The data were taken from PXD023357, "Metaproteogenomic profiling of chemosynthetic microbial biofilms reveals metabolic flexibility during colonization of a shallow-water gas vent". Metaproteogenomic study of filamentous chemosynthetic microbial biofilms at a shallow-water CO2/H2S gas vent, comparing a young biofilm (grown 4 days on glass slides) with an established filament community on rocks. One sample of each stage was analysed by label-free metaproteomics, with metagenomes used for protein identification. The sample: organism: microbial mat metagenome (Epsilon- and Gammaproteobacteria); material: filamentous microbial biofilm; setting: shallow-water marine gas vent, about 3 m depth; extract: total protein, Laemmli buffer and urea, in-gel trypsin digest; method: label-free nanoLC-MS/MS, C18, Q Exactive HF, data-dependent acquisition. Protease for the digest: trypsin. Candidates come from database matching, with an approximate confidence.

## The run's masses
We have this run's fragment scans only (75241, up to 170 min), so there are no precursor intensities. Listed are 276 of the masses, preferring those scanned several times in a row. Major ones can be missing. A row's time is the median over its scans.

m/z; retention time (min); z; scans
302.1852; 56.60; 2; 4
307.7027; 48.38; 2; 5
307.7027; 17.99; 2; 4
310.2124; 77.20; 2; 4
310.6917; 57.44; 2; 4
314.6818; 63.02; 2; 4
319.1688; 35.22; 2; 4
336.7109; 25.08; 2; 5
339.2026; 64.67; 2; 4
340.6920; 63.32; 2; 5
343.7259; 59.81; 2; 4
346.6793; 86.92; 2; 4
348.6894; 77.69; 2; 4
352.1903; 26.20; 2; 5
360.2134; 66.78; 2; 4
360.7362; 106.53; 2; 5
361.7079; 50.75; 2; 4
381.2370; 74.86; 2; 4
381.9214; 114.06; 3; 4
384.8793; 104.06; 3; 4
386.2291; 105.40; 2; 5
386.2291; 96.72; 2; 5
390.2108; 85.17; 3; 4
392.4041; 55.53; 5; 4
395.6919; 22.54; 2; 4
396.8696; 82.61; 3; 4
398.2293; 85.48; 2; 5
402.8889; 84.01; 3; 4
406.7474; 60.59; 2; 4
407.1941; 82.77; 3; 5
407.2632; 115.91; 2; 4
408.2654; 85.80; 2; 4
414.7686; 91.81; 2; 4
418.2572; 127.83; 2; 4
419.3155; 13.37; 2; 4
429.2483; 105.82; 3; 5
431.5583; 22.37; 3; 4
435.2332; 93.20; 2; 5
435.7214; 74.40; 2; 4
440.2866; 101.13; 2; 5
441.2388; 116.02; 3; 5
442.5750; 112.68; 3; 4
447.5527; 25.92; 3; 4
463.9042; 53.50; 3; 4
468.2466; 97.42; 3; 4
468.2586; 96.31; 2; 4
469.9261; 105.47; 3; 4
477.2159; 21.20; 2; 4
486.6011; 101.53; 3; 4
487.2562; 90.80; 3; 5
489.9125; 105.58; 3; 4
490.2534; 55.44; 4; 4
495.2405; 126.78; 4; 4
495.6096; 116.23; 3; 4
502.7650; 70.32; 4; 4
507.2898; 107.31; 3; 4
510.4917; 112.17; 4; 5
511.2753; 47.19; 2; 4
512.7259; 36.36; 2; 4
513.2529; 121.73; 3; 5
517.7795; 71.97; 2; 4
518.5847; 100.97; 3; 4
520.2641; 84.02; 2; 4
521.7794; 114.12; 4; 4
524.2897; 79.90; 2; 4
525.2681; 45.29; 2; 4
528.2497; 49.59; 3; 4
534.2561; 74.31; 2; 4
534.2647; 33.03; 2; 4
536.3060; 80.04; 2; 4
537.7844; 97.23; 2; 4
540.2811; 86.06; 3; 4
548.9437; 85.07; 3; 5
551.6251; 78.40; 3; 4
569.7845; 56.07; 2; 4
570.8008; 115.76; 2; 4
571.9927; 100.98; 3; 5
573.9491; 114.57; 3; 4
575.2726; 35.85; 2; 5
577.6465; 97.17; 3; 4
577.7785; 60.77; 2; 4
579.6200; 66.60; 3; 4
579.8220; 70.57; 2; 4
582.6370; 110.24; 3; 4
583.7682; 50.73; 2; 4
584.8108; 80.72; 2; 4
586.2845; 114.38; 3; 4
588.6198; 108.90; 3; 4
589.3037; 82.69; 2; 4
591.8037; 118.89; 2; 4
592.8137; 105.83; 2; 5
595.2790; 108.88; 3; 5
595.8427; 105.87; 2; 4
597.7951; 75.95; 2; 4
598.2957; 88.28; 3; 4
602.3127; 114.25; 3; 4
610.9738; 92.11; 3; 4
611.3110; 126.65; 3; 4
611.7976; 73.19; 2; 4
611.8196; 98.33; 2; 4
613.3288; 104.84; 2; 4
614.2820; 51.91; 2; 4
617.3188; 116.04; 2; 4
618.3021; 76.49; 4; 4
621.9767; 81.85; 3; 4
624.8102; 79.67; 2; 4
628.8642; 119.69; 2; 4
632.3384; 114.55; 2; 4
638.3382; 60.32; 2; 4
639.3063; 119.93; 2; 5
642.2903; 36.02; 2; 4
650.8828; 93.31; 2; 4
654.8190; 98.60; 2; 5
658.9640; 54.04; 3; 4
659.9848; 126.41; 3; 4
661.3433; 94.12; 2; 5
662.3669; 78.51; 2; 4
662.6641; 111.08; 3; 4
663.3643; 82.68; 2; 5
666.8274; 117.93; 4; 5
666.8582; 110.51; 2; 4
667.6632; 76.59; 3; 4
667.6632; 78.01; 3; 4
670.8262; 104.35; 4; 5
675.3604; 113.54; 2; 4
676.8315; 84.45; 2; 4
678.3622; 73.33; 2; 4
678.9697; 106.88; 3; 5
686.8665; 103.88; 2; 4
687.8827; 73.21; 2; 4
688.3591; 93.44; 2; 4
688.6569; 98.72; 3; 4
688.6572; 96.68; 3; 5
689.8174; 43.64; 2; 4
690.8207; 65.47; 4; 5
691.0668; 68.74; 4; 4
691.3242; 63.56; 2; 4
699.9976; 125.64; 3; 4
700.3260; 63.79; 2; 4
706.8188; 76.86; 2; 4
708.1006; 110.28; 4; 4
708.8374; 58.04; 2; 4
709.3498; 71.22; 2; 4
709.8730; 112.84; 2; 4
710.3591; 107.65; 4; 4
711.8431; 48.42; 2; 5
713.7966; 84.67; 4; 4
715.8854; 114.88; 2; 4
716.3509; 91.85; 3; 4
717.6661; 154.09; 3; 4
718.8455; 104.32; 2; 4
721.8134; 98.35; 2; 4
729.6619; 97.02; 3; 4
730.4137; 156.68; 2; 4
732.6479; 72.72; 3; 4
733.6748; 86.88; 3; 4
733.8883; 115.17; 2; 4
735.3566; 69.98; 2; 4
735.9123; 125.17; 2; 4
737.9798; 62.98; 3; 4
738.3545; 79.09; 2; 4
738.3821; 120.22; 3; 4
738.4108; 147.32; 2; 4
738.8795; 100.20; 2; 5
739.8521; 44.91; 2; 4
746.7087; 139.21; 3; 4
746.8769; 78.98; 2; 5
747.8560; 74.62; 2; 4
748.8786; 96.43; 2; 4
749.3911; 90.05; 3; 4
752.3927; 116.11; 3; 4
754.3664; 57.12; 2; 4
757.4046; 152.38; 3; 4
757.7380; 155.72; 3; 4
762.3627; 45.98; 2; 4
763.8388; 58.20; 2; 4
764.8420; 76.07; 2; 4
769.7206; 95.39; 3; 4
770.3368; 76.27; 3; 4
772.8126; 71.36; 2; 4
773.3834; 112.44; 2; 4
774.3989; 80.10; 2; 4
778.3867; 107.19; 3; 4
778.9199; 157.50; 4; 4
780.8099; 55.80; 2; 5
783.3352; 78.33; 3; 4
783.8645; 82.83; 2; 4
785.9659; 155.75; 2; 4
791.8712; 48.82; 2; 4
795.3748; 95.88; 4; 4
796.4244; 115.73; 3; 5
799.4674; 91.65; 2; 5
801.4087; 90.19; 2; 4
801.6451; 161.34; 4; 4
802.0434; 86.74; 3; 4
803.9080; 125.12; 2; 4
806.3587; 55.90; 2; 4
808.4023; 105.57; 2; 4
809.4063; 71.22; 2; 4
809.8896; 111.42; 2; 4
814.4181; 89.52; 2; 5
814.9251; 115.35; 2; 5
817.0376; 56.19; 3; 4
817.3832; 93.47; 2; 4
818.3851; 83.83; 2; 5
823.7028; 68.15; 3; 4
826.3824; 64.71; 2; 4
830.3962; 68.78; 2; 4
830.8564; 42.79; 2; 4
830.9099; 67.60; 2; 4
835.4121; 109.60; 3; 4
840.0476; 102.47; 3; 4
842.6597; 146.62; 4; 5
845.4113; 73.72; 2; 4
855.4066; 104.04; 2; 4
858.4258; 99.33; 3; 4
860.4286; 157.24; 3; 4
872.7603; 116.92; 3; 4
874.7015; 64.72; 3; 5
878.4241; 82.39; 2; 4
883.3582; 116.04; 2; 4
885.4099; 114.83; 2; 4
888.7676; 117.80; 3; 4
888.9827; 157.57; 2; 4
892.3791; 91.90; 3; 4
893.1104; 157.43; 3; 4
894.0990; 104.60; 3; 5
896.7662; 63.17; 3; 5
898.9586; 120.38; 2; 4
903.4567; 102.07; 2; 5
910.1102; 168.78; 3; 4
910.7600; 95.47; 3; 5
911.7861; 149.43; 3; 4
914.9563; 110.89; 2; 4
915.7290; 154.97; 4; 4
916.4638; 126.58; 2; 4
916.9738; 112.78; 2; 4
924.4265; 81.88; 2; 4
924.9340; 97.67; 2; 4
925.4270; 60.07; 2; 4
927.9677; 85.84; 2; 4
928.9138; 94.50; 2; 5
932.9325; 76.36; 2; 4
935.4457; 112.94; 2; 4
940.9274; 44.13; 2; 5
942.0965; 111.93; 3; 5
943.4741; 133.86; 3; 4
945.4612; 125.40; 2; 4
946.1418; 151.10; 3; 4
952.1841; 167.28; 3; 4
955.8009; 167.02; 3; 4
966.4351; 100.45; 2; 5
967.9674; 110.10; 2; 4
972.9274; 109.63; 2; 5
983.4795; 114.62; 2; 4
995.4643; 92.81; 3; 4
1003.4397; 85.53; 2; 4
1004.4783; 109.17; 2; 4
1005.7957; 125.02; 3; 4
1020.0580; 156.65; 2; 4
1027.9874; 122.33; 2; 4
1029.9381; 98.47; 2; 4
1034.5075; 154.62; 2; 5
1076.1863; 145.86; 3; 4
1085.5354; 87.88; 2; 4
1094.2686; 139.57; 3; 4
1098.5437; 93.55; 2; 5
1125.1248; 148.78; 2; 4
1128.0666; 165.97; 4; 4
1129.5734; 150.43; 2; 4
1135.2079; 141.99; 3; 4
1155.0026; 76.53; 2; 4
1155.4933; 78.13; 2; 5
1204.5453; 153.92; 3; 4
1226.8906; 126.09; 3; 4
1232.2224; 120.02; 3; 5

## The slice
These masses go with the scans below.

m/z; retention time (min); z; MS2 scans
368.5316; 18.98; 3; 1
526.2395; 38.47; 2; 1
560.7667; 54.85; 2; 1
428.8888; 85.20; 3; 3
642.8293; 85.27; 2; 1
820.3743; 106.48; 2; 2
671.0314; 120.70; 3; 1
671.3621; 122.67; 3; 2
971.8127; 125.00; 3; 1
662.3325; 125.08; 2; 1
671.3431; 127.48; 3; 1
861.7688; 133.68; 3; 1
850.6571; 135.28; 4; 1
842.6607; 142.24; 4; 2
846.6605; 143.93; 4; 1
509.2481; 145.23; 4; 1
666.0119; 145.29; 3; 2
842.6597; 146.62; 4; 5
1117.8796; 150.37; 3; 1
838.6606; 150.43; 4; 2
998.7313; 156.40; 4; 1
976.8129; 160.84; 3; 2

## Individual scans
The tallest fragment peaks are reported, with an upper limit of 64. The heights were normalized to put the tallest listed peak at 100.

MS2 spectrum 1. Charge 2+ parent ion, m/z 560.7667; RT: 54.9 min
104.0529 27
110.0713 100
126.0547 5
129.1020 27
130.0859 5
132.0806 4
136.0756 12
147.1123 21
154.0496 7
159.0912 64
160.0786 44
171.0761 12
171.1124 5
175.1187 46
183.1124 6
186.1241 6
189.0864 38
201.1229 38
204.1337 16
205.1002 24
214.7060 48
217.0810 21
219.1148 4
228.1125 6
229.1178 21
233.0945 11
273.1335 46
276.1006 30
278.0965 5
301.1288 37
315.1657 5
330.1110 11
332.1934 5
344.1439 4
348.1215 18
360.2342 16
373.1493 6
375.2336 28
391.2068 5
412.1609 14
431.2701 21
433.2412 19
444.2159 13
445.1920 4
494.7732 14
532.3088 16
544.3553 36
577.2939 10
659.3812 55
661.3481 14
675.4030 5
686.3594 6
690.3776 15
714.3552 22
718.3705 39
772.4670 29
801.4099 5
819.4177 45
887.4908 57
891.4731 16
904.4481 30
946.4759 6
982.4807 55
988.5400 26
Matched peaks: {"y1-H2O": 129.1020, "y1-NH3": 130.0859, "y1": 147.1123, "imm. W": 159.0912, "y2-H2O": 186.1241, "a2": 189.0864, "y2": 204.1337, "b2": 217.0810, "y3-NH3": 315.1657, "y3": 332.1934, "int. EWG": 373.1493, "y4": 433.2412, "y8-NH3^2+": 444.2159, "y5": 532.3088, "y6": 661.3481, "y7": 718.3705, "y8": 904.4481}
Best candidate: SEWGEVTQGK (prob. 99%)
Apparently also in the isolation window: HYELSDSIR [z=2] - y1 175.1187, b2 301.1288, y3 375.2336, y5 577.2939, y6 690.3776, y7 819.4177, y8 982.4807

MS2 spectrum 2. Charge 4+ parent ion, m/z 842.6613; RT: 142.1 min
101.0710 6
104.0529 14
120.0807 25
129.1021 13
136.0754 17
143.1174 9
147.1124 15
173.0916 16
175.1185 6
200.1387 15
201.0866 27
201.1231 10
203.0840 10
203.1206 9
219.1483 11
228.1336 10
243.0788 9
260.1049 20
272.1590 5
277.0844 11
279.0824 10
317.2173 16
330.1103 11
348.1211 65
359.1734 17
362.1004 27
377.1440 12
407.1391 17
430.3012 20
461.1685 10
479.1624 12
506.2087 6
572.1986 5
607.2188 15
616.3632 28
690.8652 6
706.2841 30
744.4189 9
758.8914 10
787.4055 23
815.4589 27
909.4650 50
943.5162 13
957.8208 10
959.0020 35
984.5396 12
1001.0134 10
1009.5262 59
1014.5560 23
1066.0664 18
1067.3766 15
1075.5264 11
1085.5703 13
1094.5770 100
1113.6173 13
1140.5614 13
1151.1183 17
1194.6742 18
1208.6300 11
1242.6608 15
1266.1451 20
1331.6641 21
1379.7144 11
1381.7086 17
Matched peaks: {"imm. Q": 101.0710, "imm. M": 104.0529, "y1-H2O": 129.1021, "y1": 147.1124, "a2": 173.0916, "int. QV-CO": 200.1387, "b2": 201.0866, "int. TV": 201.1231, "int. QV": 228.1336, "int. MQ": 260.1049, "int. GLT": 272.1590, "int. EM[Oxidation]": 277.0844, "int. M[Oxidation]M": 279.0824, "y3": 317.2173, "b3-H2O": 330.1103, "b3": 348.1211, "int. MQV": 359.1734, "int. MDD": 362.1004, "int. M[Oxidation]MQ": 407.1391, "y4": 430.3012, "int. VMDD": 461.1685, "b4": 479.1624, "int. M[Oxidation]MQV": 506.2087, "b5": 607.2188, "y6": 616.3632, "b6": 706.2841, "y7": 744.4189, "y14^2+": 758.8914, "y15^2+": 787.4055, "y8": 815.4589, "y17^2+": 909.4650, "y9": 943.5162, "y18^2+": 959.0020, "y19-NH3^2+": 1001.0134, "y19^2+": 1009.5262, "y10": 1014.5560, "y20^2+": 1066.0664, "b9": 1067.3766, "y21-H2O^2+": 1085.5703, "y21^2+": 1094.5770, "y11": 1113.6173, "y22^2+": 1151.1183, "y23^2+": 1208.6300, "y12": 1242.6608, "y24^2+": 1266.1451, "y25^2+": 1331.6641, "y13": 1379.7144}
Best candidate: AEM[Oxidation]MQVMDDIGLTVMLGHHEVAQAQGEIGIK (prob. 98%)

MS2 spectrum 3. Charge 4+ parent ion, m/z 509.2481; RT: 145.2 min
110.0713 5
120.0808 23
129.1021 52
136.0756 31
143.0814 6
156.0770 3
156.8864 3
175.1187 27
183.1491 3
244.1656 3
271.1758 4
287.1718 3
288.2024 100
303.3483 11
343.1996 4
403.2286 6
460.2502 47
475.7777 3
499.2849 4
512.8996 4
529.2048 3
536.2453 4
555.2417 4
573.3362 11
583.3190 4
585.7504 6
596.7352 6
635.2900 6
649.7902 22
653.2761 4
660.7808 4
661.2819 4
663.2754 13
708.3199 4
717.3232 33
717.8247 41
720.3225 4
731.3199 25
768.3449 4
Matched peaks: {"imm. F": 120.0808, "imm. Y": 136.0756, "y1": 175.1187, "y2-NH3": 271.1758, "y5^2+": 287.1718, "y2": 288.2024, "y3": 403.2286, "y4": 460.2502, "b5": 499.2849, "y5": 573.3362, "b12^2+": 649.7902, "y11^2+": 663.2754, "b13^2+": 731.3199, "y13^2+": 768.3449}
Best candidate: IKADAPLSEMFGYIGDLR, carrying a calcium ion in place of two protons (+37.947 Da) at an undetermined site (prob. 40%)

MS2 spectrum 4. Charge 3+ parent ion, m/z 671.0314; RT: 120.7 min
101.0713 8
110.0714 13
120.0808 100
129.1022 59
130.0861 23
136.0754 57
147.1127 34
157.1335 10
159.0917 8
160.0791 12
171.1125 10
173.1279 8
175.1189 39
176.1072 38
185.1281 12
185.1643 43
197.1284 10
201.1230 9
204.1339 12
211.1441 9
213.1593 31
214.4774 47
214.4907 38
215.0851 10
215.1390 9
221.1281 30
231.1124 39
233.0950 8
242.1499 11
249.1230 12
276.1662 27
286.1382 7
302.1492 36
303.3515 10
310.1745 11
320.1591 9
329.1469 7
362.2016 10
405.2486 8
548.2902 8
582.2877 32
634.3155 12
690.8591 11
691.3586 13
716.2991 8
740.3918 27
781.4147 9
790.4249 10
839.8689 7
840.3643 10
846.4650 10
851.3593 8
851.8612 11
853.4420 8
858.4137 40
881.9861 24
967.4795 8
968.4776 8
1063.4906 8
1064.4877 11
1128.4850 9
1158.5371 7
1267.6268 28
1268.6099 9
Matched peaks: {"imm. F": 120.0808, "y1-H2O": 129.1022, "y1-NH3": 130.0861, "imm. Y": 136.0754, "y1": 147.1127, "int. AL-CO": 157.1335, "int. IG": 171.1125, "int. AL": 185.1281, "int. LV-CO": 185.1643, "int. TI-H2O": 197.1284, "y2": 204.1339, "int. LV": 213.1593, "int. TI": 215.1390, "a2": 221.1281, "b2-H2O": 231.1124, "b2": 249.1230, "int. IGD": 286.1382, "b3-H2O": 302.1492, "b3": 320.1591, "y4": 362.2016, "y11^2+": 548.2902, "y6": 582.2877, "y13^2+": 634.3155, "y14^2+": 690.8591, "y14^2+ isotope": 691.3586, "y15^2+": 740.3918, "y16-NH3^2+": 781.4147, "y17^2+": 846.4650, "y9": 853.4420, "y18^2+": 881.9861, "y10": 967.4795, "y10 isotope": 968.4776, "y13": 1267.6268}
Best candidate: FTALVVIGDKNGTIGYGTGK (prob. 99%)

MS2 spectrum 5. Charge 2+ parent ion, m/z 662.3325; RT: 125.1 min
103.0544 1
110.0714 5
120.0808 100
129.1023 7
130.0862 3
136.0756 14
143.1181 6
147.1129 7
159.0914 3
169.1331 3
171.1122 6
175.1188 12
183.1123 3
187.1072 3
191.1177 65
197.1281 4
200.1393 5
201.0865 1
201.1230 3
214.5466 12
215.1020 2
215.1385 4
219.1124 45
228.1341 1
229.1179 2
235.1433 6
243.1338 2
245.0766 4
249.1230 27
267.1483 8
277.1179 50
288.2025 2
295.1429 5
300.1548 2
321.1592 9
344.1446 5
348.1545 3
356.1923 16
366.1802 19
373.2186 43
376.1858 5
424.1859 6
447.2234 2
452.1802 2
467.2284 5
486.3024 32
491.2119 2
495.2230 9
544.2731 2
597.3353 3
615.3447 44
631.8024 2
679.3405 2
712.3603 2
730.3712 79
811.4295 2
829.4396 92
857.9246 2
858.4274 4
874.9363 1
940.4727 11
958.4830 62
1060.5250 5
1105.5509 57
Matched peaks: {"imm. F": 120.0808, "y1": 175.1188, "int. VD-CO": 187.1072, "a2": 191.1177, "int. EV-CO": 201.1230, "int. VD": 215.1020, "int. EL-CO": 215.1385, "b2": 219.1124, "int. EV": 229.1179, "int. EL": 243.1338, "int. DE": 245.0766, "int. FE-CO": 249.1230, "int. FF-CO": 267.1483, "int. FE": 277.1179, "int. FF": 295.1429, "int. EVD": 344.1446, "y3-NH3": 356.1923, "b3": 366.1802, "y3": 373.2186, "int. FEV": 376.1858, "int. FFE": 424.1859, "a4": 467.2284, "y4": 486.3024, "int. FEVD": 491.2119, "b4": 495.2230, "y9-H2O^2+": 544.2731, "y5-H2O": 597.3353, "y5": 615.3447, "y6-H2O": 712.3603, "y6": 730.3712, "y7-H2O": 811.4295, "y7": 829.4396, "y8-H2O": 940.4727, "y8": 958.4830, "y9": 1105.5509}
Best candidate: AFFEVDELPTR (prob. 99%)

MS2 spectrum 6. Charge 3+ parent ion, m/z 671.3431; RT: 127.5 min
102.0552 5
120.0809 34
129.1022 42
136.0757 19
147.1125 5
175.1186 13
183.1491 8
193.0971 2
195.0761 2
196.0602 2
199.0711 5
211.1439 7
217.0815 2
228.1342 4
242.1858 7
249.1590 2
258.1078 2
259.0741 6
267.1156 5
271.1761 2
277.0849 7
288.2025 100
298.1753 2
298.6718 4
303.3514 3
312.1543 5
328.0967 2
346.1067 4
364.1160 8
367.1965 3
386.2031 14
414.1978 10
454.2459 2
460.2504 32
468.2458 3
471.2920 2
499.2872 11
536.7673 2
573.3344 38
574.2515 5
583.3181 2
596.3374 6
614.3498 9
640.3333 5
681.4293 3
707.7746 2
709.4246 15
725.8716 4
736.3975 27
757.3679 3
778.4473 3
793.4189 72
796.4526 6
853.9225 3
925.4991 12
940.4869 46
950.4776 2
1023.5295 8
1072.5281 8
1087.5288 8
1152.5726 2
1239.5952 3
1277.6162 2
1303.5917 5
Matched peaks: {"imm. E": 102.0552, "imm. F": 120.0809, "imm. Y": 136.0757, "y1": 175.1186, "int. PL-CO": 183.1491, "int. SE-H2O": 199.0711, "int. PL": 211.1439, "int. SE": 217.0815, "b2": 242.1858, "int. ADA": 258.1078, "int. EM[Oxidation]-H2O": 259.0741, "y2-NH3": 271.1761, "int. EM[Oxidation]": 277.0849, "y2": 288.2025, "int. PLS": 298.1753, "b6^2+": 298.6718, "int. SEM[Oxidation]-H2O": 346.1067, "int. SEM[Oxidation]": 364.1160, "y3-NH3": 386.2031, "b9-H2O^2+": 454.2459, "y4": 460.2504, "a5": 471.2920, "b5": 499.2872, "b10^2+": 536.7673, "y5": 573.3344, "int. PLSEM[Oxidation]": 574.2515, "b6": 596.3374, "a7": 681.4293, "b7": 709.4246, "y6": 736.3975, "y13^2+": 757.3679, "b8-H2O": 778.4473, "y7": 793.4189, "b8": 796.4526, "b9": 925.4991, "y8": 940.4869, "y9-CH4SO": 1023.5295, "b10": 1072.5281, "y9": 1087.5288, "y10-CH4SO": 1152.5726, "y11-CH4SO": 1239.5952, "y11": 1303.5917}
Best candidate: IKADAPLSEM[Oxidation]FGYIGDLR (prob. 98%)

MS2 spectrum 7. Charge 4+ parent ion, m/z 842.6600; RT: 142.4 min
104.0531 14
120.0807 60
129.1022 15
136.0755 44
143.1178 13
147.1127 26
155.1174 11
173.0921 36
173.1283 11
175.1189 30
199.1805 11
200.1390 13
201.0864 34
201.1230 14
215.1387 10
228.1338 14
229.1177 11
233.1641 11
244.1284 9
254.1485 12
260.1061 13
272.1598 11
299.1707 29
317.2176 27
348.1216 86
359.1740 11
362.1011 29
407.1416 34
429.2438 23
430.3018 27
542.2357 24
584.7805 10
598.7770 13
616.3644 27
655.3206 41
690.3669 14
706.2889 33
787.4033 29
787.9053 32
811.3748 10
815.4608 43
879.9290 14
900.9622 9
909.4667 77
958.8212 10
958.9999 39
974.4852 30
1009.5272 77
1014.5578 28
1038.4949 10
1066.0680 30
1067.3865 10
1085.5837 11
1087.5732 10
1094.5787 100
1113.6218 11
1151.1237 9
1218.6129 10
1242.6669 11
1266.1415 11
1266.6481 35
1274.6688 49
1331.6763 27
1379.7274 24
Same precursor as scan 2 and at about the same time. The peaks in common include that scan's y17^2+, y18^2+, y19^2+, y20^2+, y21^2+, y22^2+, y24^2+ and y25^2+.
Matched peaks: {"imm. M": 104.0531, "y1-H2O": 129.1022, "y1": 147.1127, "a2": 173.0921, "int. TV-CO": 173.1283, "int. QV-CO": 200.1390, "b2": 201.0864, "int. TV": 201.1230, "int. LT": 215.1387, "int. QV": 228.1338, "int. DI": 229.1177, "int. GLT-H2O": 254.1485, "int. MQ": 260.1061, "int. GLT": 272.1598, "int. VAQ": 299.1707, "y3": 317.2176, "b3": 348.1216, "int. MQV": 359.1740, "int. MDD": 362.1011, "int. M[Oxidation]MQ": 407.1416, "y4": 430.3018, "y6": 616.3644, "y13^2+": 690.3669, "b6": 706.2889, "y15^2+": 787.4033, "y15^2+ isotope": 787.9053, "y8": 815.4608, "y17-NH3^2+": 900.9622, "y17^2+": 909.4667, "y18^2+": 958.9999, "y19^2+": 1009.5272, "y10": 1014.5578, "y20^2+": 1066.0680, "b9": 1067.3865, "y21-H2O^2+": 1085.5837, "y21^2+": 1094.5787, "y11": 1113.6218, "y22^2+": 1151.1237, "y12": 1242.6669, "y24^2+": 1266.1415, "y25^2+": 1331.6763, "y13": 1379.7274}
Best candidate: AEM[Oxidation]MQVMDDIGLTVMLGHHEVAQAQGEIGIK (prob. 95%)

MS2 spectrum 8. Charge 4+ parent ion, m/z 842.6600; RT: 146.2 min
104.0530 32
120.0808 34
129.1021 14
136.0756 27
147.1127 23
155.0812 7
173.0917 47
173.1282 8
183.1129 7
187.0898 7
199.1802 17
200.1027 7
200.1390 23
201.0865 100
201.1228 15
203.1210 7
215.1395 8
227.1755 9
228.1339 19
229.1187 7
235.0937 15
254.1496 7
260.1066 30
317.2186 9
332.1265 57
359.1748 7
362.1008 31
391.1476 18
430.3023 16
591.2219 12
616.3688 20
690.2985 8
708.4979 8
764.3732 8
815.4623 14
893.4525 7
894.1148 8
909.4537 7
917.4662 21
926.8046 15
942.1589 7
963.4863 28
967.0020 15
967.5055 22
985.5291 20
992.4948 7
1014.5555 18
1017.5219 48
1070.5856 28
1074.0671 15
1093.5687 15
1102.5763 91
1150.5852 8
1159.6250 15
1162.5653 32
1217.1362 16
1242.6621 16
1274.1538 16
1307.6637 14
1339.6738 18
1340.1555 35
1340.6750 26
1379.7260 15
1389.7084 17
The same precursor as scan 7, but 4 min later. A modification may sit on another residue here, which would move the fragments between the two sites. The peaks in common include that scan's y1, y3, y4, y6, y8, y10, y12 and y13.
Matched peaks: {"imm. M": 104.0530, "y1-H2O": 129.1021, "y1": 147.1127, "a2": 173.0917, "int. TV-CO": 173.1282, "int. TV-H2O": 183.1129, "int. AQ": 200.1027, "int. QV-CO": 200.1390, "b2": 201.0865, "int. TV": 201.1228, "int. LT": 215.1395, "int. QV": 228.1339, "int. DI": 229.1187, "int. MQ": 260.1066, "y3": 317.2186, "b3": 332.1265, "int. MQV": 359.1748, "int. MDD": 362.1008, "int. MMQ": 391.1476, "y4": 430.3023, "b5": 591.2219, "y6": 616.3688, "b6": 690.2985, "y8": 815.4623, "y25^3+": 893.4525, "y17^2+": 917.4662, "y18^2+": 967.0020, "y18^2+ isotope": 967.5055, "y19-CH4SO^2+": 985.5291, "y10": 1014.5555, "y19^2+": 1017.5219, "y21-CH4SO^2+": 1070.5856, "y20^2+": 1074.0671, "y21-H2O^2+": 1093.5687, "y21^2+": 1102.5763, "y12": 1242.6621, "y24^2+": 1274.1538, "y25-CH4SO^2+": 1307.6637, "y25^2+": 1339.6738, "y13": 1379.7260}
Best candidate: AEMMQVMDDIGLTVM[Oxidation]LGHHEVAQAQGEIGIK (prob. 99%)

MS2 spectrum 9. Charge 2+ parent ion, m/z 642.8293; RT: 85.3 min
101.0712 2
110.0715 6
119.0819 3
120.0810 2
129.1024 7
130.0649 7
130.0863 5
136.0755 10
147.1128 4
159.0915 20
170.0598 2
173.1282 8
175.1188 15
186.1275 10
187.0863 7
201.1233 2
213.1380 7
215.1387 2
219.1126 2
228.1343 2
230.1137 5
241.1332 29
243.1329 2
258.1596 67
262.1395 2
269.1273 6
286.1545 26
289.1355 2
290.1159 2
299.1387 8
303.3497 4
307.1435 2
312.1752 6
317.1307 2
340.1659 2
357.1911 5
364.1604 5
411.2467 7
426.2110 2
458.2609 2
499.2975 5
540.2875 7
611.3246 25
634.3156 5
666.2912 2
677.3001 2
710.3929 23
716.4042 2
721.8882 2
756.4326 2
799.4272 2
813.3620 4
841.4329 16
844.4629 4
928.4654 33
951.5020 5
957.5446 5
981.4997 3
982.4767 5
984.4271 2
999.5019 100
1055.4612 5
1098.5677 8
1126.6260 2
Matched peaks: {"imm. H": 110.0715, "imm. W": 159.0915, "y1": 175.1188, "a2": 258.1596, "b2": 286.1545, "int. ASM": 290.1159, "y2": 312.1752, "b3": 357.1911, "y3": 411.2467, "b4-H2O": 426.2110, "y4": 540.2875, "y5": 611.3246, "prec-NH3^2+": 634.3156, "y6": 710.3929, "y7": 841.4329, "y8": 928.4654, "y9-H2O": 981.4997, "y9-NH3": 982.4767, "y9": 999.5019, "y10": 1098.5677}
Best candidate: WVASMVAEVHR (prob. 99%)

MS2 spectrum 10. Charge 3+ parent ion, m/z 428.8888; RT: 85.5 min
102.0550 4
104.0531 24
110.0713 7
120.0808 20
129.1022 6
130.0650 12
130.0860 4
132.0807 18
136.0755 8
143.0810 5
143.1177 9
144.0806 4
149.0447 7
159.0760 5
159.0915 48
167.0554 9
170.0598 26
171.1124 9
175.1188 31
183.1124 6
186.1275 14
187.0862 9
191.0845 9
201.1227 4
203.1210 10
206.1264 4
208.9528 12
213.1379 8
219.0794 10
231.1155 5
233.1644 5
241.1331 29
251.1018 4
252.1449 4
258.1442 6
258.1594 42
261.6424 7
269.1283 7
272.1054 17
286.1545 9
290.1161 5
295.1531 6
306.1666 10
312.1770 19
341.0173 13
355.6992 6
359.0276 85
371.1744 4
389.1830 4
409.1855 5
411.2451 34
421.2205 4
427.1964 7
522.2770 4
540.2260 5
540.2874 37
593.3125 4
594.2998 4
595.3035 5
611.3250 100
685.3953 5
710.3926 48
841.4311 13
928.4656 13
Same neutral mass as scan 9, at another charge and at about the same time. Recurring here: scan 9's y1, y2, y3, y4, y5, y6, y7 and y8.
Matched peaks: {"imm. E": 102.0550, "imm. M": 104.0531, "imm. H": 110.0713, "int. VA-CO": 143.1177, "int. AS": 159.0760, "imm. W": 159.0915, "int. VA": 171.1124, "y1": 175.1188, "int. SM-CO": 191.0845, "int. MV-CO": 203.1210, "y3^2+": 206.1264, "int. SM": 219.0794, "int. MV": 231.1155, "int. VAS": 258.1442, "a2": 258.1594, "y4-H2O^2+": 261.6424, "int. ASM-H2O": 272.1054, "b2": 286.1545, "int. ASM": 290.1161, "y2-NH3": 295.1531, "y5^2+": 306.1666, "y2": 312.1770, "y6^2+": 355.6992, "int. VASM": 389.1830, "y3": 411.2451, "y7^2+": 421.2205, "y4-H2O": 522.2770, "y4": 540.2874, "y5-H2O": 593.3125, "y5-NH3": 594.2998, "y5": 611.3250, "y6": 710.3926, "y7": 841.4311, "y8": 928.4656}
Best candidate: WVASMVAEVHR (prob. 99%)

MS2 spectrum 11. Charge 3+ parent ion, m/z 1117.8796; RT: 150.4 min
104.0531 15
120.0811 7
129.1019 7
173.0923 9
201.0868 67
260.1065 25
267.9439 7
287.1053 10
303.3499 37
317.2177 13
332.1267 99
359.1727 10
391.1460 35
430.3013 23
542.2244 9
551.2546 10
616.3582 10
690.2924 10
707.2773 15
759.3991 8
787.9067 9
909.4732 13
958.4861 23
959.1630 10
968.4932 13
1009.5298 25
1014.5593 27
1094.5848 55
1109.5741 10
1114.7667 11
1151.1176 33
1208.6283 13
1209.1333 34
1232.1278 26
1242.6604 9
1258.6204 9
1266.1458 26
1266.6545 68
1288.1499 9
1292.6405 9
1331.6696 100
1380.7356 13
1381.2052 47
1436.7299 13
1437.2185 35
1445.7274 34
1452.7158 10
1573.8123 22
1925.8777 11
Against scan 7, the neutral mass is about 15.99 Da lighter. The peaks in common include scan 7's y10, y12, y17^2+, y19^2+, y21^2+, y22^2+, y24^2+ and y25^2+. Shifted by that mass: scan 7's b3 to 332.1267, b6 to 690.2924.
Matched peaks: {"imm. M": 104.0531, "y1-H2O": 129.1019, "a2": 173.0923, "b2": 201.0868, "int. MQ": 260.1065, "y3": 317.2177, "b3": 332.1267, "int. MQV": 359.1727, "int. MMQ": 391.1460, "y4": 430.3013, "y6": 616.3582, "b6": 690.2924, "y17^2+": 909.4732, "y19^2+": 1009.5298, "y10": 1014.5593, "y21^2+": 1094.5848, "y22^2+": 1151.1176, "y23^2+": 1208.6283, "y23^2+ isotope": 1209.1333, "y12": 1242.6604, "y24^2+": 1266.1458, "y24^2+ isotope": 1266.6545, "y25^2+": 1331.6696, "y26^2+": 1381.2052, "y27-NH3^2+": 1436.7299, "y15": 1573.8123}
Best candidate: AEMMQVMDDIGLTVMLGHHEVAQAQGEIGIK (prob. 99%)

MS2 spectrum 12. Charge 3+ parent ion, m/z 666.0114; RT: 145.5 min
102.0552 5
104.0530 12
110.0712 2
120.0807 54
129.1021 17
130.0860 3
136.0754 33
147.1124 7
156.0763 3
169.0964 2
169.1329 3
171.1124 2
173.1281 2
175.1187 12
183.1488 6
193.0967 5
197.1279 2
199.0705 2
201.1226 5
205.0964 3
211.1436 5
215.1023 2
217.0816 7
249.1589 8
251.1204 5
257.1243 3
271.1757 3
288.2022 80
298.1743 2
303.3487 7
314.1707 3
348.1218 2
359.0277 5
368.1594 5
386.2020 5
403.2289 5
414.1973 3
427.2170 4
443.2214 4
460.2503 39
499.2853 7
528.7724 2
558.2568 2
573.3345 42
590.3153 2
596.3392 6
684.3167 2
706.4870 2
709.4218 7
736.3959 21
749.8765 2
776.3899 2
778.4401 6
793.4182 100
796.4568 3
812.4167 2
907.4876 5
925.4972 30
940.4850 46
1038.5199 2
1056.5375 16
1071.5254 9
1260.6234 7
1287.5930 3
Compared with scan 6, the neutral mass is about 16.00 Da lighter. Shared peaks include that scan's b9, y1, y2, y4, y5, y6, y7 and y8. Moved by the same mass, divided by the ion's charge: scan 6's b10 to 1056.5375, b10^2+ to 528.7724, y9 to 1071.5254, y11 to 1287.5930.
Matched peaks: {"imm. E": 102.0552, "imm. M": 104.0530, "imm. F": 120.0807, "imm. Y": 136.0754, "int. AP": 169.0964, "int. IG": 171.1124, "int. LS-CO": 173.1281, "y1": 175.1187, "int. PL-CO": 183.1488, "int. SE-H2O": 199.0705, "int. LS": 201.1226, "int. FG": 205.0964, "int. PL": 211.1436, "int. SE": 217.0816, "y2-NH3": 271.1757, "y2": 288.2022, "int. PLS": 298.1743, "int. SEM": 348.1218, "int. FGY": 368.1594, "y3-NH3": 386.2020, "y3": 403.2289, "int. PLSE": 427.2170, "y4-NH3": 443.2214, "y4": 460.2503, "b5": 499.2853, "b10^2+": 528.7724, "int. PLSEM": 558.2568, "y5": 573.3345, "b6": 596.3392, "b7": 709.4218, "y6": 736.3959, "y7-NH3": 776.3899, "b8-H2O": 778.4401, "y7": 793.4182, "b8": 796.4568, "b9-H2O": 907.4876, "b9": 925.4972, "y8": 940.4850, "b10-H2O": 1038.5199, "b10": 1056.5375, "y9": 1071.5254, "b12": 1260.6234, "y11": 1287.5930}
Best candidate: IKADAPLSEMFGYIGDLR (prob. 95%)

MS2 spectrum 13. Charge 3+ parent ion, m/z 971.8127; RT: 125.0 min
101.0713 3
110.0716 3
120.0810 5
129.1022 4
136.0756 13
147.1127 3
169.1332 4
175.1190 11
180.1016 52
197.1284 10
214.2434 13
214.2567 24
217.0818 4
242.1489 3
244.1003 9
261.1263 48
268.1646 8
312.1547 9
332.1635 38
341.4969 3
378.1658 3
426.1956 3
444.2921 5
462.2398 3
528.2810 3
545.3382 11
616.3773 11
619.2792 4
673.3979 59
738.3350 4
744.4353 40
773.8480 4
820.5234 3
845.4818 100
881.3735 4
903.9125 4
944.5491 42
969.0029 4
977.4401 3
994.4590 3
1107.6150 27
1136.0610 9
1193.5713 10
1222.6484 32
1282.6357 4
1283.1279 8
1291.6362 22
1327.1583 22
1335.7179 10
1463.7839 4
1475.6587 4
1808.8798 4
Matched peaks: {"imm. Q": 101.0713, "imm. F": 120.0810, "imm. Y": 136.0756, "y1": 175.1190, "b2-CH4SO": 197.1284, "int. TD": 217.0818, "int. QL": 242.1489, "b2": 261.1263, "b3-CH4SO": 268.1646, "int. PVD": 312.1547, "b3": 332.1635, "y4": 444.2921, "b5": 528.2810, "y5": 545.3382, "y6": 616.3773, "y7": 673.3979, "y8": 744.4353, "y9": 845.4818, "y10": 944.5491, "y24-NH3^2+": 1282.6357, "y24-NH3^2+ isotope": 1283.1279}
Best candidate: IM[Oxidation]APVDN[Deamidated]GYKTDEQLEFVTAGATGLVR via the M+1 peak (prob. 50%); or IM[Oxidation]APVDNGYKTDEQ[Deamidated]LEFVTAGATGLVR via the M+1 peak (prob. 30%); or IM[Oxidation]APVDNGYKTDEQLEFVTAGATGLVR via the M+2 peak (prob. 10%)
A deamidated peptide is hard to tell from a heavier isotope of the unmodified one.

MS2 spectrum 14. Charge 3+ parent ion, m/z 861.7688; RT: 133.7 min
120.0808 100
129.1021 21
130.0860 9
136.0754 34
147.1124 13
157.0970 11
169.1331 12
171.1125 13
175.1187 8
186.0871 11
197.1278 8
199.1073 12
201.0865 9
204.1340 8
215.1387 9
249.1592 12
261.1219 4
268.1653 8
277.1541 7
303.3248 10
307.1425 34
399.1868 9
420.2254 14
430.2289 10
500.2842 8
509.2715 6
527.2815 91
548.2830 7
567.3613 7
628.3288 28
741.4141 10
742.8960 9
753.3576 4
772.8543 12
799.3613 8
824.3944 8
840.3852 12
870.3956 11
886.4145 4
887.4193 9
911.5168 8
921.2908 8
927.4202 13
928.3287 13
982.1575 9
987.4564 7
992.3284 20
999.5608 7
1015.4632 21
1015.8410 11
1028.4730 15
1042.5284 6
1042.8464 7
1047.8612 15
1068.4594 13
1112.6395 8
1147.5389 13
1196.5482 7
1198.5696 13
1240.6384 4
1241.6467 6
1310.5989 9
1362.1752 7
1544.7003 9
Matched peaks: {"imm. F": 120.0808, "y1-H2O": 129.1021, "y1-NH3": 130.0860, "y1": 147.1124, "y2": 204.1340, "y7": 753.3576, "y8": 840.3852, "y18^2+": 886.4145, "y9": 927.4202, "y10": 1028.4730, "y12": 1198.5696}
Best candidate: TKDVVVGIQDMGAAGLTSSAFEMAGK (prob. 80%); or KTDAIIGIQDMGAAGLTSSAFEMAGK (prob. 10%)
More than one sequence is compatible with the scan.

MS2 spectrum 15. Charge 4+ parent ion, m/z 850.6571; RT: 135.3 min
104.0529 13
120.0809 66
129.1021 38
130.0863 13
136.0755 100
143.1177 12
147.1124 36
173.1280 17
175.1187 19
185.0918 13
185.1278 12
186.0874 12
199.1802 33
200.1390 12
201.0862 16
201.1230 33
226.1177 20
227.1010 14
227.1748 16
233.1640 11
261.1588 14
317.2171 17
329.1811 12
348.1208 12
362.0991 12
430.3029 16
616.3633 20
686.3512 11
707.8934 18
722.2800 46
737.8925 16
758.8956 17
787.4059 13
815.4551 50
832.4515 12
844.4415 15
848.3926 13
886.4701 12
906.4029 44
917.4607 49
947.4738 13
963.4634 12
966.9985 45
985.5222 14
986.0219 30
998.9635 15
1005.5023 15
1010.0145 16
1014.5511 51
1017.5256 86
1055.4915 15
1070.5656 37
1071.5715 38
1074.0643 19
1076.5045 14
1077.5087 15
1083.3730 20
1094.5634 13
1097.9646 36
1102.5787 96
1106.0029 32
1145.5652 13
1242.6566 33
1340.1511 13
Against scan 2, the neutral mass is about 31.98 Da heavier. Shared peaks include scan 2's y3, y4, y6, y8, y10, y12, y14^2+ and y15^2+.
Matched peaks: {"imm. M": 104.0529, "y1-H2O": 129.1021, "y1-NH3": 130.0863, "y1": 147.1124, "int. TV-CO": 173.1280, "int. QG": 186.0874, "b2": 201.0862, "int. TV": 201.1230, "y3": 317.2171, "int. MDD": 362.0991, "y4": 430.3029, "y6": 616.3633, "b6": 722.2800, "y14^2+": 758.8956, "y15^2+": 787.4059, "y8": 815.4551, "y17^2+": 917.4607, "y18^2+": 966.9985, "y19-CH4SO^2+": 985.5222, "y19-CH4SO^2+ isotope": 986.0219, "y10": 1014.5511, "y19^2+": 1017.5256, "y20^2+": 1074.0643, "b9": 1083.3730, "y21^2+": 1102.5787, "y12": 1242.6566}
Best candidate: AEMM[Dioxidation]QVMDDIGLTVM[Oxidation]LGHHEVAQAQGEIGIK (prob. 55%); or AEM[Dioxidation]MQVMDDIGLTVM[Oxidation]LGHHEVAQAQGEIGIK (prob. 35%)
These differ only in where the modification sits.

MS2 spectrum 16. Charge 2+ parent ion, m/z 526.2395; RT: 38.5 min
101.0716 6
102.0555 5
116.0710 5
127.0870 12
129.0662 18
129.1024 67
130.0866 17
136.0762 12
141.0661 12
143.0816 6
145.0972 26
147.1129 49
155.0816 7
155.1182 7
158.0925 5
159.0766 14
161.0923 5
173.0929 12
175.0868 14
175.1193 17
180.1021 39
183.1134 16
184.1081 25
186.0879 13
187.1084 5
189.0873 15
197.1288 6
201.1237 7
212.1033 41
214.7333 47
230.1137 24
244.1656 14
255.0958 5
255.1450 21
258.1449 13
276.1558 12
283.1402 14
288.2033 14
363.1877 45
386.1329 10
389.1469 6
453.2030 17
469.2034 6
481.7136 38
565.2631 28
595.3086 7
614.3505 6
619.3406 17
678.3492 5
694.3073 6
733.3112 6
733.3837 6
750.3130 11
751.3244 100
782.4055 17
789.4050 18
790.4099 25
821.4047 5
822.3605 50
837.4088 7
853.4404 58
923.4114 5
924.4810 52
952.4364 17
Matched peaks: {"a2": 101.0716, "imm. E": 102.0555, "b2": 129.0662, "y1-H2O": 129.1024, "y1-NH3": 130.0866, "int. GT-H2O": 141.0661, "int. TA-CO": 145.0972, "y1": 147.1129, "int. TA-H2O": 155.0816, "int. GT": 159.0766, "int. TA": 173.0929, "b3-H2O": 212.1033, "b3": 230.1137, "y2-H2O": 258.1449, "y2": 276.1558, "b4-H2O": 283.1402, "y3": 363.1877, "int. GEW[Oxidation]": 389.1469, "y8-H2O^2+": 453.2030, "b6-H2O": 469.2034, "y9-H2O^2+": 481.7136, "y4": 565.2631, "y5": 694.3073, "y6-H2O": 733.3112, "y6": 751.3244, "y7": 822.3605, "y8": 923.4114}
Best candidate: AGTAGEW[Oxidation]SEK (prob. 90%)

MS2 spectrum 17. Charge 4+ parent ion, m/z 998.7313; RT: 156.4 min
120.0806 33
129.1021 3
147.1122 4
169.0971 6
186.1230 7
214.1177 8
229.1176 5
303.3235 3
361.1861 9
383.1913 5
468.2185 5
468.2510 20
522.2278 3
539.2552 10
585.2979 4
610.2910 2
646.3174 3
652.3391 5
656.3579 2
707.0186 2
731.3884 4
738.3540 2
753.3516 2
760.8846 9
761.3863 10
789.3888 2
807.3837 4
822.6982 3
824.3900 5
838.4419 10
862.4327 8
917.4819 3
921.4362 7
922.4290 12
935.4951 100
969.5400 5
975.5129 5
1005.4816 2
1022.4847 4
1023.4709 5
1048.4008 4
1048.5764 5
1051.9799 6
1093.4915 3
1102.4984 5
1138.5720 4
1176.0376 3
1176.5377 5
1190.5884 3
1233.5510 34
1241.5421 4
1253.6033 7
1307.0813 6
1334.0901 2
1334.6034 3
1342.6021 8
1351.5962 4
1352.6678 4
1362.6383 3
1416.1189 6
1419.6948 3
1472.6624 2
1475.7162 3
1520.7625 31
Matched peaks: {"imm. F": 120.0806, "y1-H2O": 129.1021, "y1": 147.1122, "int. GK": 186.1230, "int. GVG": 214.1177, "b2": 229.1176, "int. GVGF": 361.1861, "y9^2+": 468.2510, "b9^2+": 539.2552, "int. PPFSGV": 585.2979, "b11^2+": 652.3391, "b6": 656.3579, "b21^3+": 822.6982, "y8": 838.4419, "y9-H2O": 917.4819, "y9": 935.4951, "y10": 1048.5764, "b18^2+": 1051.9799, "b19-H2O^2+": 1093.4915, "b19^2+": 1102.4984, "b20^2+": 1176.0376, "b20^2+ isotope": 1176.5377, "b10": 1190.5884, "b21^2+": 1233.5510, "b22^2+": 1307.0813, "b23-NH3^2+": 1334.0901, "b23-NH3^2+ isotope": 1334.6034, "b23^2+": 1342.6021, "b24^2+": 1416.1189, "b25^2+": 1472.6624, "b13": 1475.7162}
Best candidate: VEEGKIEYELLDGTMHEETFDFAM[Oxidation]LIPPFSGVGFK (prob. 99%)

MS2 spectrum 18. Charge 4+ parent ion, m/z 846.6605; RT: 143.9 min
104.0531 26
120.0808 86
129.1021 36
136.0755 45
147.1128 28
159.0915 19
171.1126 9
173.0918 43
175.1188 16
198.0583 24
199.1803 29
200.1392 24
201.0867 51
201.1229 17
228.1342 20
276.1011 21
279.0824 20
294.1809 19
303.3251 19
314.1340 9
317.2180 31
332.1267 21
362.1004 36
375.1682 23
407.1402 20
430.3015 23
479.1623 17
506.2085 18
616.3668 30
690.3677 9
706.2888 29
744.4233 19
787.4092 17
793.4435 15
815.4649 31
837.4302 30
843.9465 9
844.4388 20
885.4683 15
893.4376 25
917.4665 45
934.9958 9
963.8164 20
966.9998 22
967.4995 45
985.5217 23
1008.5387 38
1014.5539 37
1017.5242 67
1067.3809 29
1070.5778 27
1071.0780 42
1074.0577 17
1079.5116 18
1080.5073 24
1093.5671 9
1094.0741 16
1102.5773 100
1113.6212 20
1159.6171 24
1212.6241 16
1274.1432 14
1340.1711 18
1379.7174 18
Against scan 2, this peptide measures about 16.00 Da heavier. Shared peaks include scan 2's y4, y6, y7, y8, y10, y11, y13 and y15^2+. Shifted by that mass, divided by the ion's charge: scan 2's y17^2+ to 917.4665, y18^2+ to 966.9998, y19^2+ to 1017.5242, y20^2+ to 1074.0577, y21^2+ to 1102.5773.
Matched peaks: {"imm. M": 104.0531, "y1-H2O": 129.1021, "y1": 147.1128, "int. IG": 171.1126, "a2": 173.0918, "int. QV-CO": 200.1392, "b2": 201.0867, "int. TV": 201.1229, "int. QV": 228.1342, "int. M[Oxidation]Q": 276.1011, "int. MM[Oxidation]": 279.0824, "y3": 317.2180, "b3": 332.1267, "int. MDD": 362.1004, "int. M[Oxidation]QV": 375.1682, "int. MM[Oxidation]Q": 407.1402, "y4": 430.3015, "b4": 479.1623, "int. MM[Oxidation]QV": 506.2085, "y6": 616.3668, "y13^2+": 690.3677, "b6": 706.2888, "y7": 744.4233, "y15^2+": 787.4092, "y8": 815.4649, "y16^2+": 843.9465, "y17-CH4SO^2+": 885.4683, "y25^3+": 893.4376, "y17^2+": 917.4665, "y18-CH4SO^2+": 934.9958, "y18^2+": 966.9998, "y18^2+ isotope": 967.4995, "y19-CH4SO^2+": 985.5217, "y10": 1014.5539, "y19^2+": 1017.5242, "b9": 1067.3809, "y21-CH4SO^2+": 1070.5778, "y21-CH4SO^2+ isotope": 1071.0780, "y20^2+": 1074.0577, "y21-H2O^2+": 1093.5671, "y21-H2O^2+ isotope": 1094.0741, "y21^2+": 1102.5773, "y11": 1113.6212, "y24^2+": 1274.1432, "y13": 1379.7174}
Best candidate: AEMM[Oxidation]QVMDDIGLTVM[Oxidation]LGHHEVAQAQGEIGIK (prob. 95%)

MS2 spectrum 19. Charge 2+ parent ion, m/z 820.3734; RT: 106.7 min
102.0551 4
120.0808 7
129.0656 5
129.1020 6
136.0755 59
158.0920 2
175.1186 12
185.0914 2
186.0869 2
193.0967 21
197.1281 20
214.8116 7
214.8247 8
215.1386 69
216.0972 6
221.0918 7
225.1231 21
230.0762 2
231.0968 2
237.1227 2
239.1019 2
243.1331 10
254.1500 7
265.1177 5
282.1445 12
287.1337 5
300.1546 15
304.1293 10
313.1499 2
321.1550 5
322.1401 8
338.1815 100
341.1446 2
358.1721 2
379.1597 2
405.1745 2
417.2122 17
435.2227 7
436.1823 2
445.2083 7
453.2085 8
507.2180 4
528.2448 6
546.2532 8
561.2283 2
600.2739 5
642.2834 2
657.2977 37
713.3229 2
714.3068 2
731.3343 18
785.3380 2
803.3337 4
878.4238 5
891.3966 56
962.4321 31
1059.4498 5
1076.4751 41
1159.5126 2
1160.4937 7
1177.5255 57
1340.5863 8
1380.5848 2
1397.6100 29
Matched peaks: {"a1": 102.0551, "imm. F": 120.0808, "imm. Y": 136.0755, "y1-NH3": 158.0920, "y1": 175.1186, "int. NA": 186.0869, "int. GY-CO": 193.0967, "a2": 215.1386, "int. TN": 216.0972, "int. GY": 221.0918, "b2-H2O": 225.1231, "int. YT-CO": 237.1227, "b2": 243.1331, "int. YT": 265.1177, "b3-H2O": 282.1445, "int. TNA": 287.1337, "b3": 300.1546, "int. GYT-H2O": 304.1293, "y2-NH3": 321.1550, "int. GYT": 322.1401, "y2": 338.1815, "int. TNAA": 358.1721, "int. YTN": 379.1597, "int. IGYT": 435.2227, "y3-NH3": 436.1823, "b4-H2O": 445.2083, "y3": 453.2085, "b5-H2O": 546.2532, "y4": 600.2739, "y5": 657.2977, "b7-H2O": 731.3343, "y6-NH3": 803.3337, "y7": 891.3966, "y8": 962.4321, "y9-NH3": 1059.4498, "y9": 1076.4751, "y10-H2O": 1159.5126, "y10-NH3": 1160.4937, "y10": 1177.5255, "y11": 1340.5863, "y12-NH3": 1380.5848, "y12": 1397.6100}
Best candidate: EIGYTNAAYGFDYR (prob. 99%)

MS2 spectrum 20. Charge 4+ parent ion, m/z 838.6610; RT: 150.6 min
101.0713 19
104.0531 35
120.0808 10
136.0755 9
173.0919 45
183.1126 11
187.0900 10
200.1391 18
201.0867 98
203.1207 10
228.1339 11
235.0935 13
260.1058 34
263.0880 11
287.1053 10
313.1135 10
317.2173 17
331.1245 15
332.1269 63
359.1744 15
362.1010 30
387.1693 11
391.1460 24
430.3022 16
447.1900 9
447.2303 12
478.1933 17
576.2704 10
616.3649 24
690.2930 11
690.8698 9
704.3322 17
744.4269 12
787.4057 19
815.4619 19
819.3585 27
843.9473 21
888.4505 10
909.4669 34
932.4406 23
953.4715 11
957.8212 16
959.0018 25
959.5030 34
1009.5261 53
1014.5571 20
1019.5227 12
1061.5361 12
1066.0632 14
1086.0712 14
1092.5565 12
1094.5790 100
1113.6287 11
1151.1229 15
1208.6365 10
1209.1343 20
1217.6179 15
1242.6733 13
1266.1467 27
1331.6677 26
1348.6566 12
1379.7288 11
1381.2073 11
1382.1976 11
The same neutral mass as scan 11, at another charge and at about the same time. Shared peaks include scan 11's y17^2+, y19^2+, y21^2+, y22^2+, y23^2+, y24^2+, y25^2+ and y26^2+.
Matched peaks: {"imm. Q": 101.0713, "imm. M": 104.0531, "a2": 173.0919, "int. QV-CO": 200.1391, "b2": 201.0867, "int. QV": 228.1339, "int. MM-CO": 235.0935, "int. MQ": 260.1058, "int. MM": 263.0880, "y3": 317.2173, "b3": 332.1269, "int. MQV": 359.1744, "int. MDD": 362.1010, "int. MMQ": 391.1460, "y4": 430.3022, "y6": 616.3649, "b6": 690.2930, "y7": 744.4269, "y15^2+": 787.4057, "y8": 815.4619, "y16^2+": 843.9473, "y17^2+": 909.4669, "y18^2+": 959.0018, "y18^2+ isotope": 959.5030, "y19^2+": 1009.5261, "y10": 1014.5571, "y20^2+": 1066.0632, "y21-NH3^2+": 1086.0712, "y21^2+": 1094.5790, "y11": 1113.6287, "y22^2+": 1151.1229, "y23^2+": 1208.6365, "y23^2+ isotope": 1209.1343, "y12": 1242.6733, "y24^2+": 1266.1467, "y25^2+": 1331.6677, "y13": 1379.7288, "y26^2+": 1381.2073}
Best candidate: AEMMQVMDDIGLTVMLGHHEVAQAQGEIGIK (prob. 99%)

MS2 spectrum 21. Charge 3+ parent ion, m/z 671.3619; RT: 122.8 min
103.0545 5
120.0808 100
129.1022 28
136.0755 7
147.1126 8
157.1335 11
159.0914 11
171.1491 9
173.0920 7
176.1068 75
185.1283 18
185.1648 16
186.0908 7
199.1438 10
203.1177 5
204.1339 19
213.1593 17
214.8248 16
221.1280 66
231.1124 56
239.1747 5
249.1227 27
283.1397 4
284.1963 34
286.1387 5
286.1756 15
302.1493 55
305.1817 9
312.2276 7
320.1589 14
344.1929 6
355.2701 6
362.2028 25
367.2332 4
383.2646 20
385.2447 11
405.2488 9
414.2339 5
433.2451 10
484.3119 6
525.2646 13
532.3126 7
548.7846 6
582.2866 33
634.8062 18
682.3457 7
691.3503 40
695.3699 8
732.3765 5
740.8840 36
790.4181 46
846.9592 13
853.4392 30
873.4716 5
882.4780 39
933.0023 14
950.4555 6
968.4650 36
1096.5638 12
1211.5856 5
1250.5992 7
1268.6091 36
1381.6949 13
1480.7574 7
Relative to scan 4, the neutral mass is about 0.99 Da heavier. Recurring here: that scan's b2, b3, y1, y2, y4, y6 and y9. Shifted by that mass, divided by the ion's charge: that scan's y10 to 968.4650, y11^2+ to 548.7846, y13 to 1268.6091, y13^2+ to 634.8062, y14^2+ to 691.3503.
Matched peaks: {"imm. F": 120.0808, "y1-H2O": 129.1022, "imm. Y": 136.0755, "y1": 147.1126, "int. AL-CO": 157.1335, "int. VV-CO": 171.1491, "y4-NH3^2+": 173.0920, "int. AL": 185.1283, "int. LV-CO": 185.1648, "int. VV": 199.1438, "y2": 204.1339, "int. LV": 213.1593, "a2": 221.1280, "b2-H2O": 231.1124, "b2": 249.1227, "int. ALV": 284.1963, "int. IGD": 286.1387, "int. TAL": 286.1756, "b3-H2O": 302.1493, "y3": 305.1817, "int. LVV": 312.2276, "b3": 320.1589, "y4-H2O": 344.1929, "y4": 362.2028, "int. ALVV": 383.2646, "int. TALV": 385.2447, "a4": 405.2488, "int. IGDK": 414.2339, "b4": 433.2451, "y5": 525.2646, "b5": 532.3126, "y11^2+": 548.7846, "y6": 582.2866, "y13^2+": 634.8062, "y14-H2O^2+": 682.3457, "y14^2+": 691.3503, "y7": 695.3699, "y15-NH3^2+": 732.3765, "y15^2+": 740.8840, "y16^2+": 790.4181, "y17^2+": 846.9592, "y9": 853.4392, "y18-H2O^2+": 873.4716, "y18^2+": 882.4780, "y19^2+": 933.0023, "y10-H2O": 950.4555, "y10": 968.4650, "y11": 1096.5638, "y12": 1211.5856, "y13-H2O": 1250.5992, "y13": 1268.6091, "y14": 1381.6949, "y15": 1480.7574}
Best candidate: FTALVVIGDKN[Deamidated]GTIGYGTGK (prob. 99%)

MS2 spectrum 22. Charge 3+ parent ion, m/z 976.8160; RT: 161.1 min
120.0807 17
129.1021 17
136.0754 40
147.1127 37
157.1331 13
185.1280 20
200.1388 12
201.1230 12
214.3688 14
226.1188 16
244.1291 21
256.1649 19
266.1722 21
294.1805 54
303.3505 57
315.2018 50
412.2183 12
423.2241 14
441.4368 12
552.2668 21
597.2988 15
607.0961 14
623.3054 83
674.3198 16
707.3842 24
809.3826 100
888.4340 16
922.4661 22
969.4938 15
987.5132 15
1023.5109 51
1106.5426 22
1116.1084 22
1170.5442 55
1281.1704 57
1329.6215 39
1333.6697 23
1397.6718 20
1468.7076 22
Matched peaks: {"imm. F": 120.0807, "y1-H2O": 129.1021, "y1": 147.1127, "int. LA-CO": 157.1331, "int. LA": 185.1280, "int. LS": 201.1230, "b3-H2O": 226.1188, "b3": 244.1291, "y2": 294.1805, "b5-H2O": 412.2183, "y3": 423.2241, "y4": 552.2668, "y5": 623.3054, "y6": 809.3826, "b10": 888.4340, "y7": 922.4661, "b11-H2O": 969.4938, "b11": 987.5132, "y8": 1023.5109, "y9": 1170.5442, "b15-H2O": 1329.6215, "y11-CH4SO": 1333.6697, "y11": 1397.6718, "y12": 1468.7076}
Best candidate: VSGVSGNLSSVGSDTLANLM[Oxidation]TLWAEEFK (prob. 99%)

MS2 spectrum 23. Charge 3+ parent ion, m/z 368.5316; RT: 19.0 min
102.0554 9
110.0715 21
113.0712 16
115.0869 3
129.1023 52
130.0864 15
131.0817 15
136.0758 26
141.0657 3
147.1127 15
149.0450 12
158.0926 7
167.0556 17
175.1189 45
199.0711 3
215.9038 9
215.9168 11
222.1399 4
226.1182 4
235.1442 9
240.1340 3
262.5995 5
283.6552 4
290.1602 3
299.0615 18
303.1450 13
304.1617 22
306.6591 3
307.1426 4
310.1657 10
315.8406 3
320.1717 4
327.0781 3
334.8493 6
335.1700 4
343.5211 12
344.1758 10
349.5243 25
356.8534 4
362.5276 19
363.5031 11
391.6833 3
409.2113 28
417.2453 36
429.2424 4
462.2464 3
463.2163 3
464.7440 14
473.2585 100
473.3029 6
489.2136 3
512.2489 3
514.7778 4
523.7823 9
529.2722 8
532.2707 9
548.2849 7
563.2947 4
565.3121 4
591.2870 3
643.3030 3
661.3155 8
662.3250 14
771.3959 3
Matched peaks: {"imm. E": 102.0554, "a2": 131.0817, "b2-H2O": 141.0657, "y1-NH3": 158.0926, "y1": 175.1189, "b4^2+": 222.1399, "y2": 304.1617, "y7^3+": 315.8406, "b6-H2O^2+": 335.1700, "b6^2+": 344.1758, "y8^3+": 349.5243, "prec-H2O^3+": 362.5276, "y6^2+": 409.2113, "y3": 417.2453, "y7-NH3^2+": 464.7440, "y7^2+": 473.2585, "y8-H2O^2+": 514.7778, "y8^2+": 523.7823, "int. KRED": 529.2722, "y4": 532.2707, "y5-H2O": 643.3030, "y5": 661.3155}
Best candidate: GTKREDIER (prob. 90%)

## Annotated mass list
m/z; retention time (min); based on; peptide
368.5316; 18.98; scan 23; GTKREDIER
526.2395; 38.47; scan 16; AGTAGEW[Oxidation]SEK
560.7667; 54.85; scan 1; SEWGEVTQGK
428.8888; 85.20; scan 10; WVASMVAEVHR
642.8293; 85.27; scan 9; WVASMVAEVHR
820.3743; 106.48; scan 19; EIGYTNAAYGFDYR
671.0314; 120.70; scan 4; FTALVVIGDKNGTIGYGTGK
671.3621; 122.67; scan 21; FTALVVIGDKN[Deamidated]GTIGYGTGK
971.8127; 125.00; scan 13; IM[Oxidation]APVDN[Deamidated]GYKTDEQLEFVTAGATGLVR via the M+1 peak (uncertain)
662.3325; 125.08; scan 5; AFFEVDELPTR
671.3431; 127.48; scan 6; IKADAPLSEM[Oxidation]FGYIGDLR
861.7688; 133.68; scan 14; TKDVVVGIQDMGAAGLTSSAFEMAGK (uncertain)
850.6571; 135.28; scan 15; AEMM[Dioxidation]QVMDDIGLTVM[Oxidation]LGHHEVAQAQGEIGIK (site uncertain)
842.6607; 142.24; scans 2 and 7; AEM[Oxidation]MQVMDDIGLTVMLGHHEVAQAQGEIGIK
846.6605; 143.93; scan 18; AEMM[Oxidation]QVMDDIGLTVM[Oxidation]LGHHEVAQAQGEIGIK
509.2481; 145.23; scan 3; IKADAPLSEMFGYIGDLR, carrying a calcium ion in place of two protons (+37.947 Da) at an undetermined site (only a guess)
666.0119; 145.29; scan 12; IKADAPLSEMFGYIGDLR
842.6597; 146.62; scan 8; AEMMQVMDDIGLTVM[Oxidation]LGHHEVAQAQGEIGIK
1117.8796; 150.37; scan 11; AEMMQVMDDIGLTVMLGHHEVAQAQGEIGIK
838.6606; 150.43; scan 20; AEMMQVMDDIGLTVMLGHHEVAQAQGEIGIK
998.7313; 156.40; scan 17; VEEGKIEYELLDGTMHEETFDFAM[Oxidation]LIPPFSGVGFK
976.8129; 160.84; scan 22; VSGVSGNLSSVGSDTLANLM[Oxidation]TLWAEEFK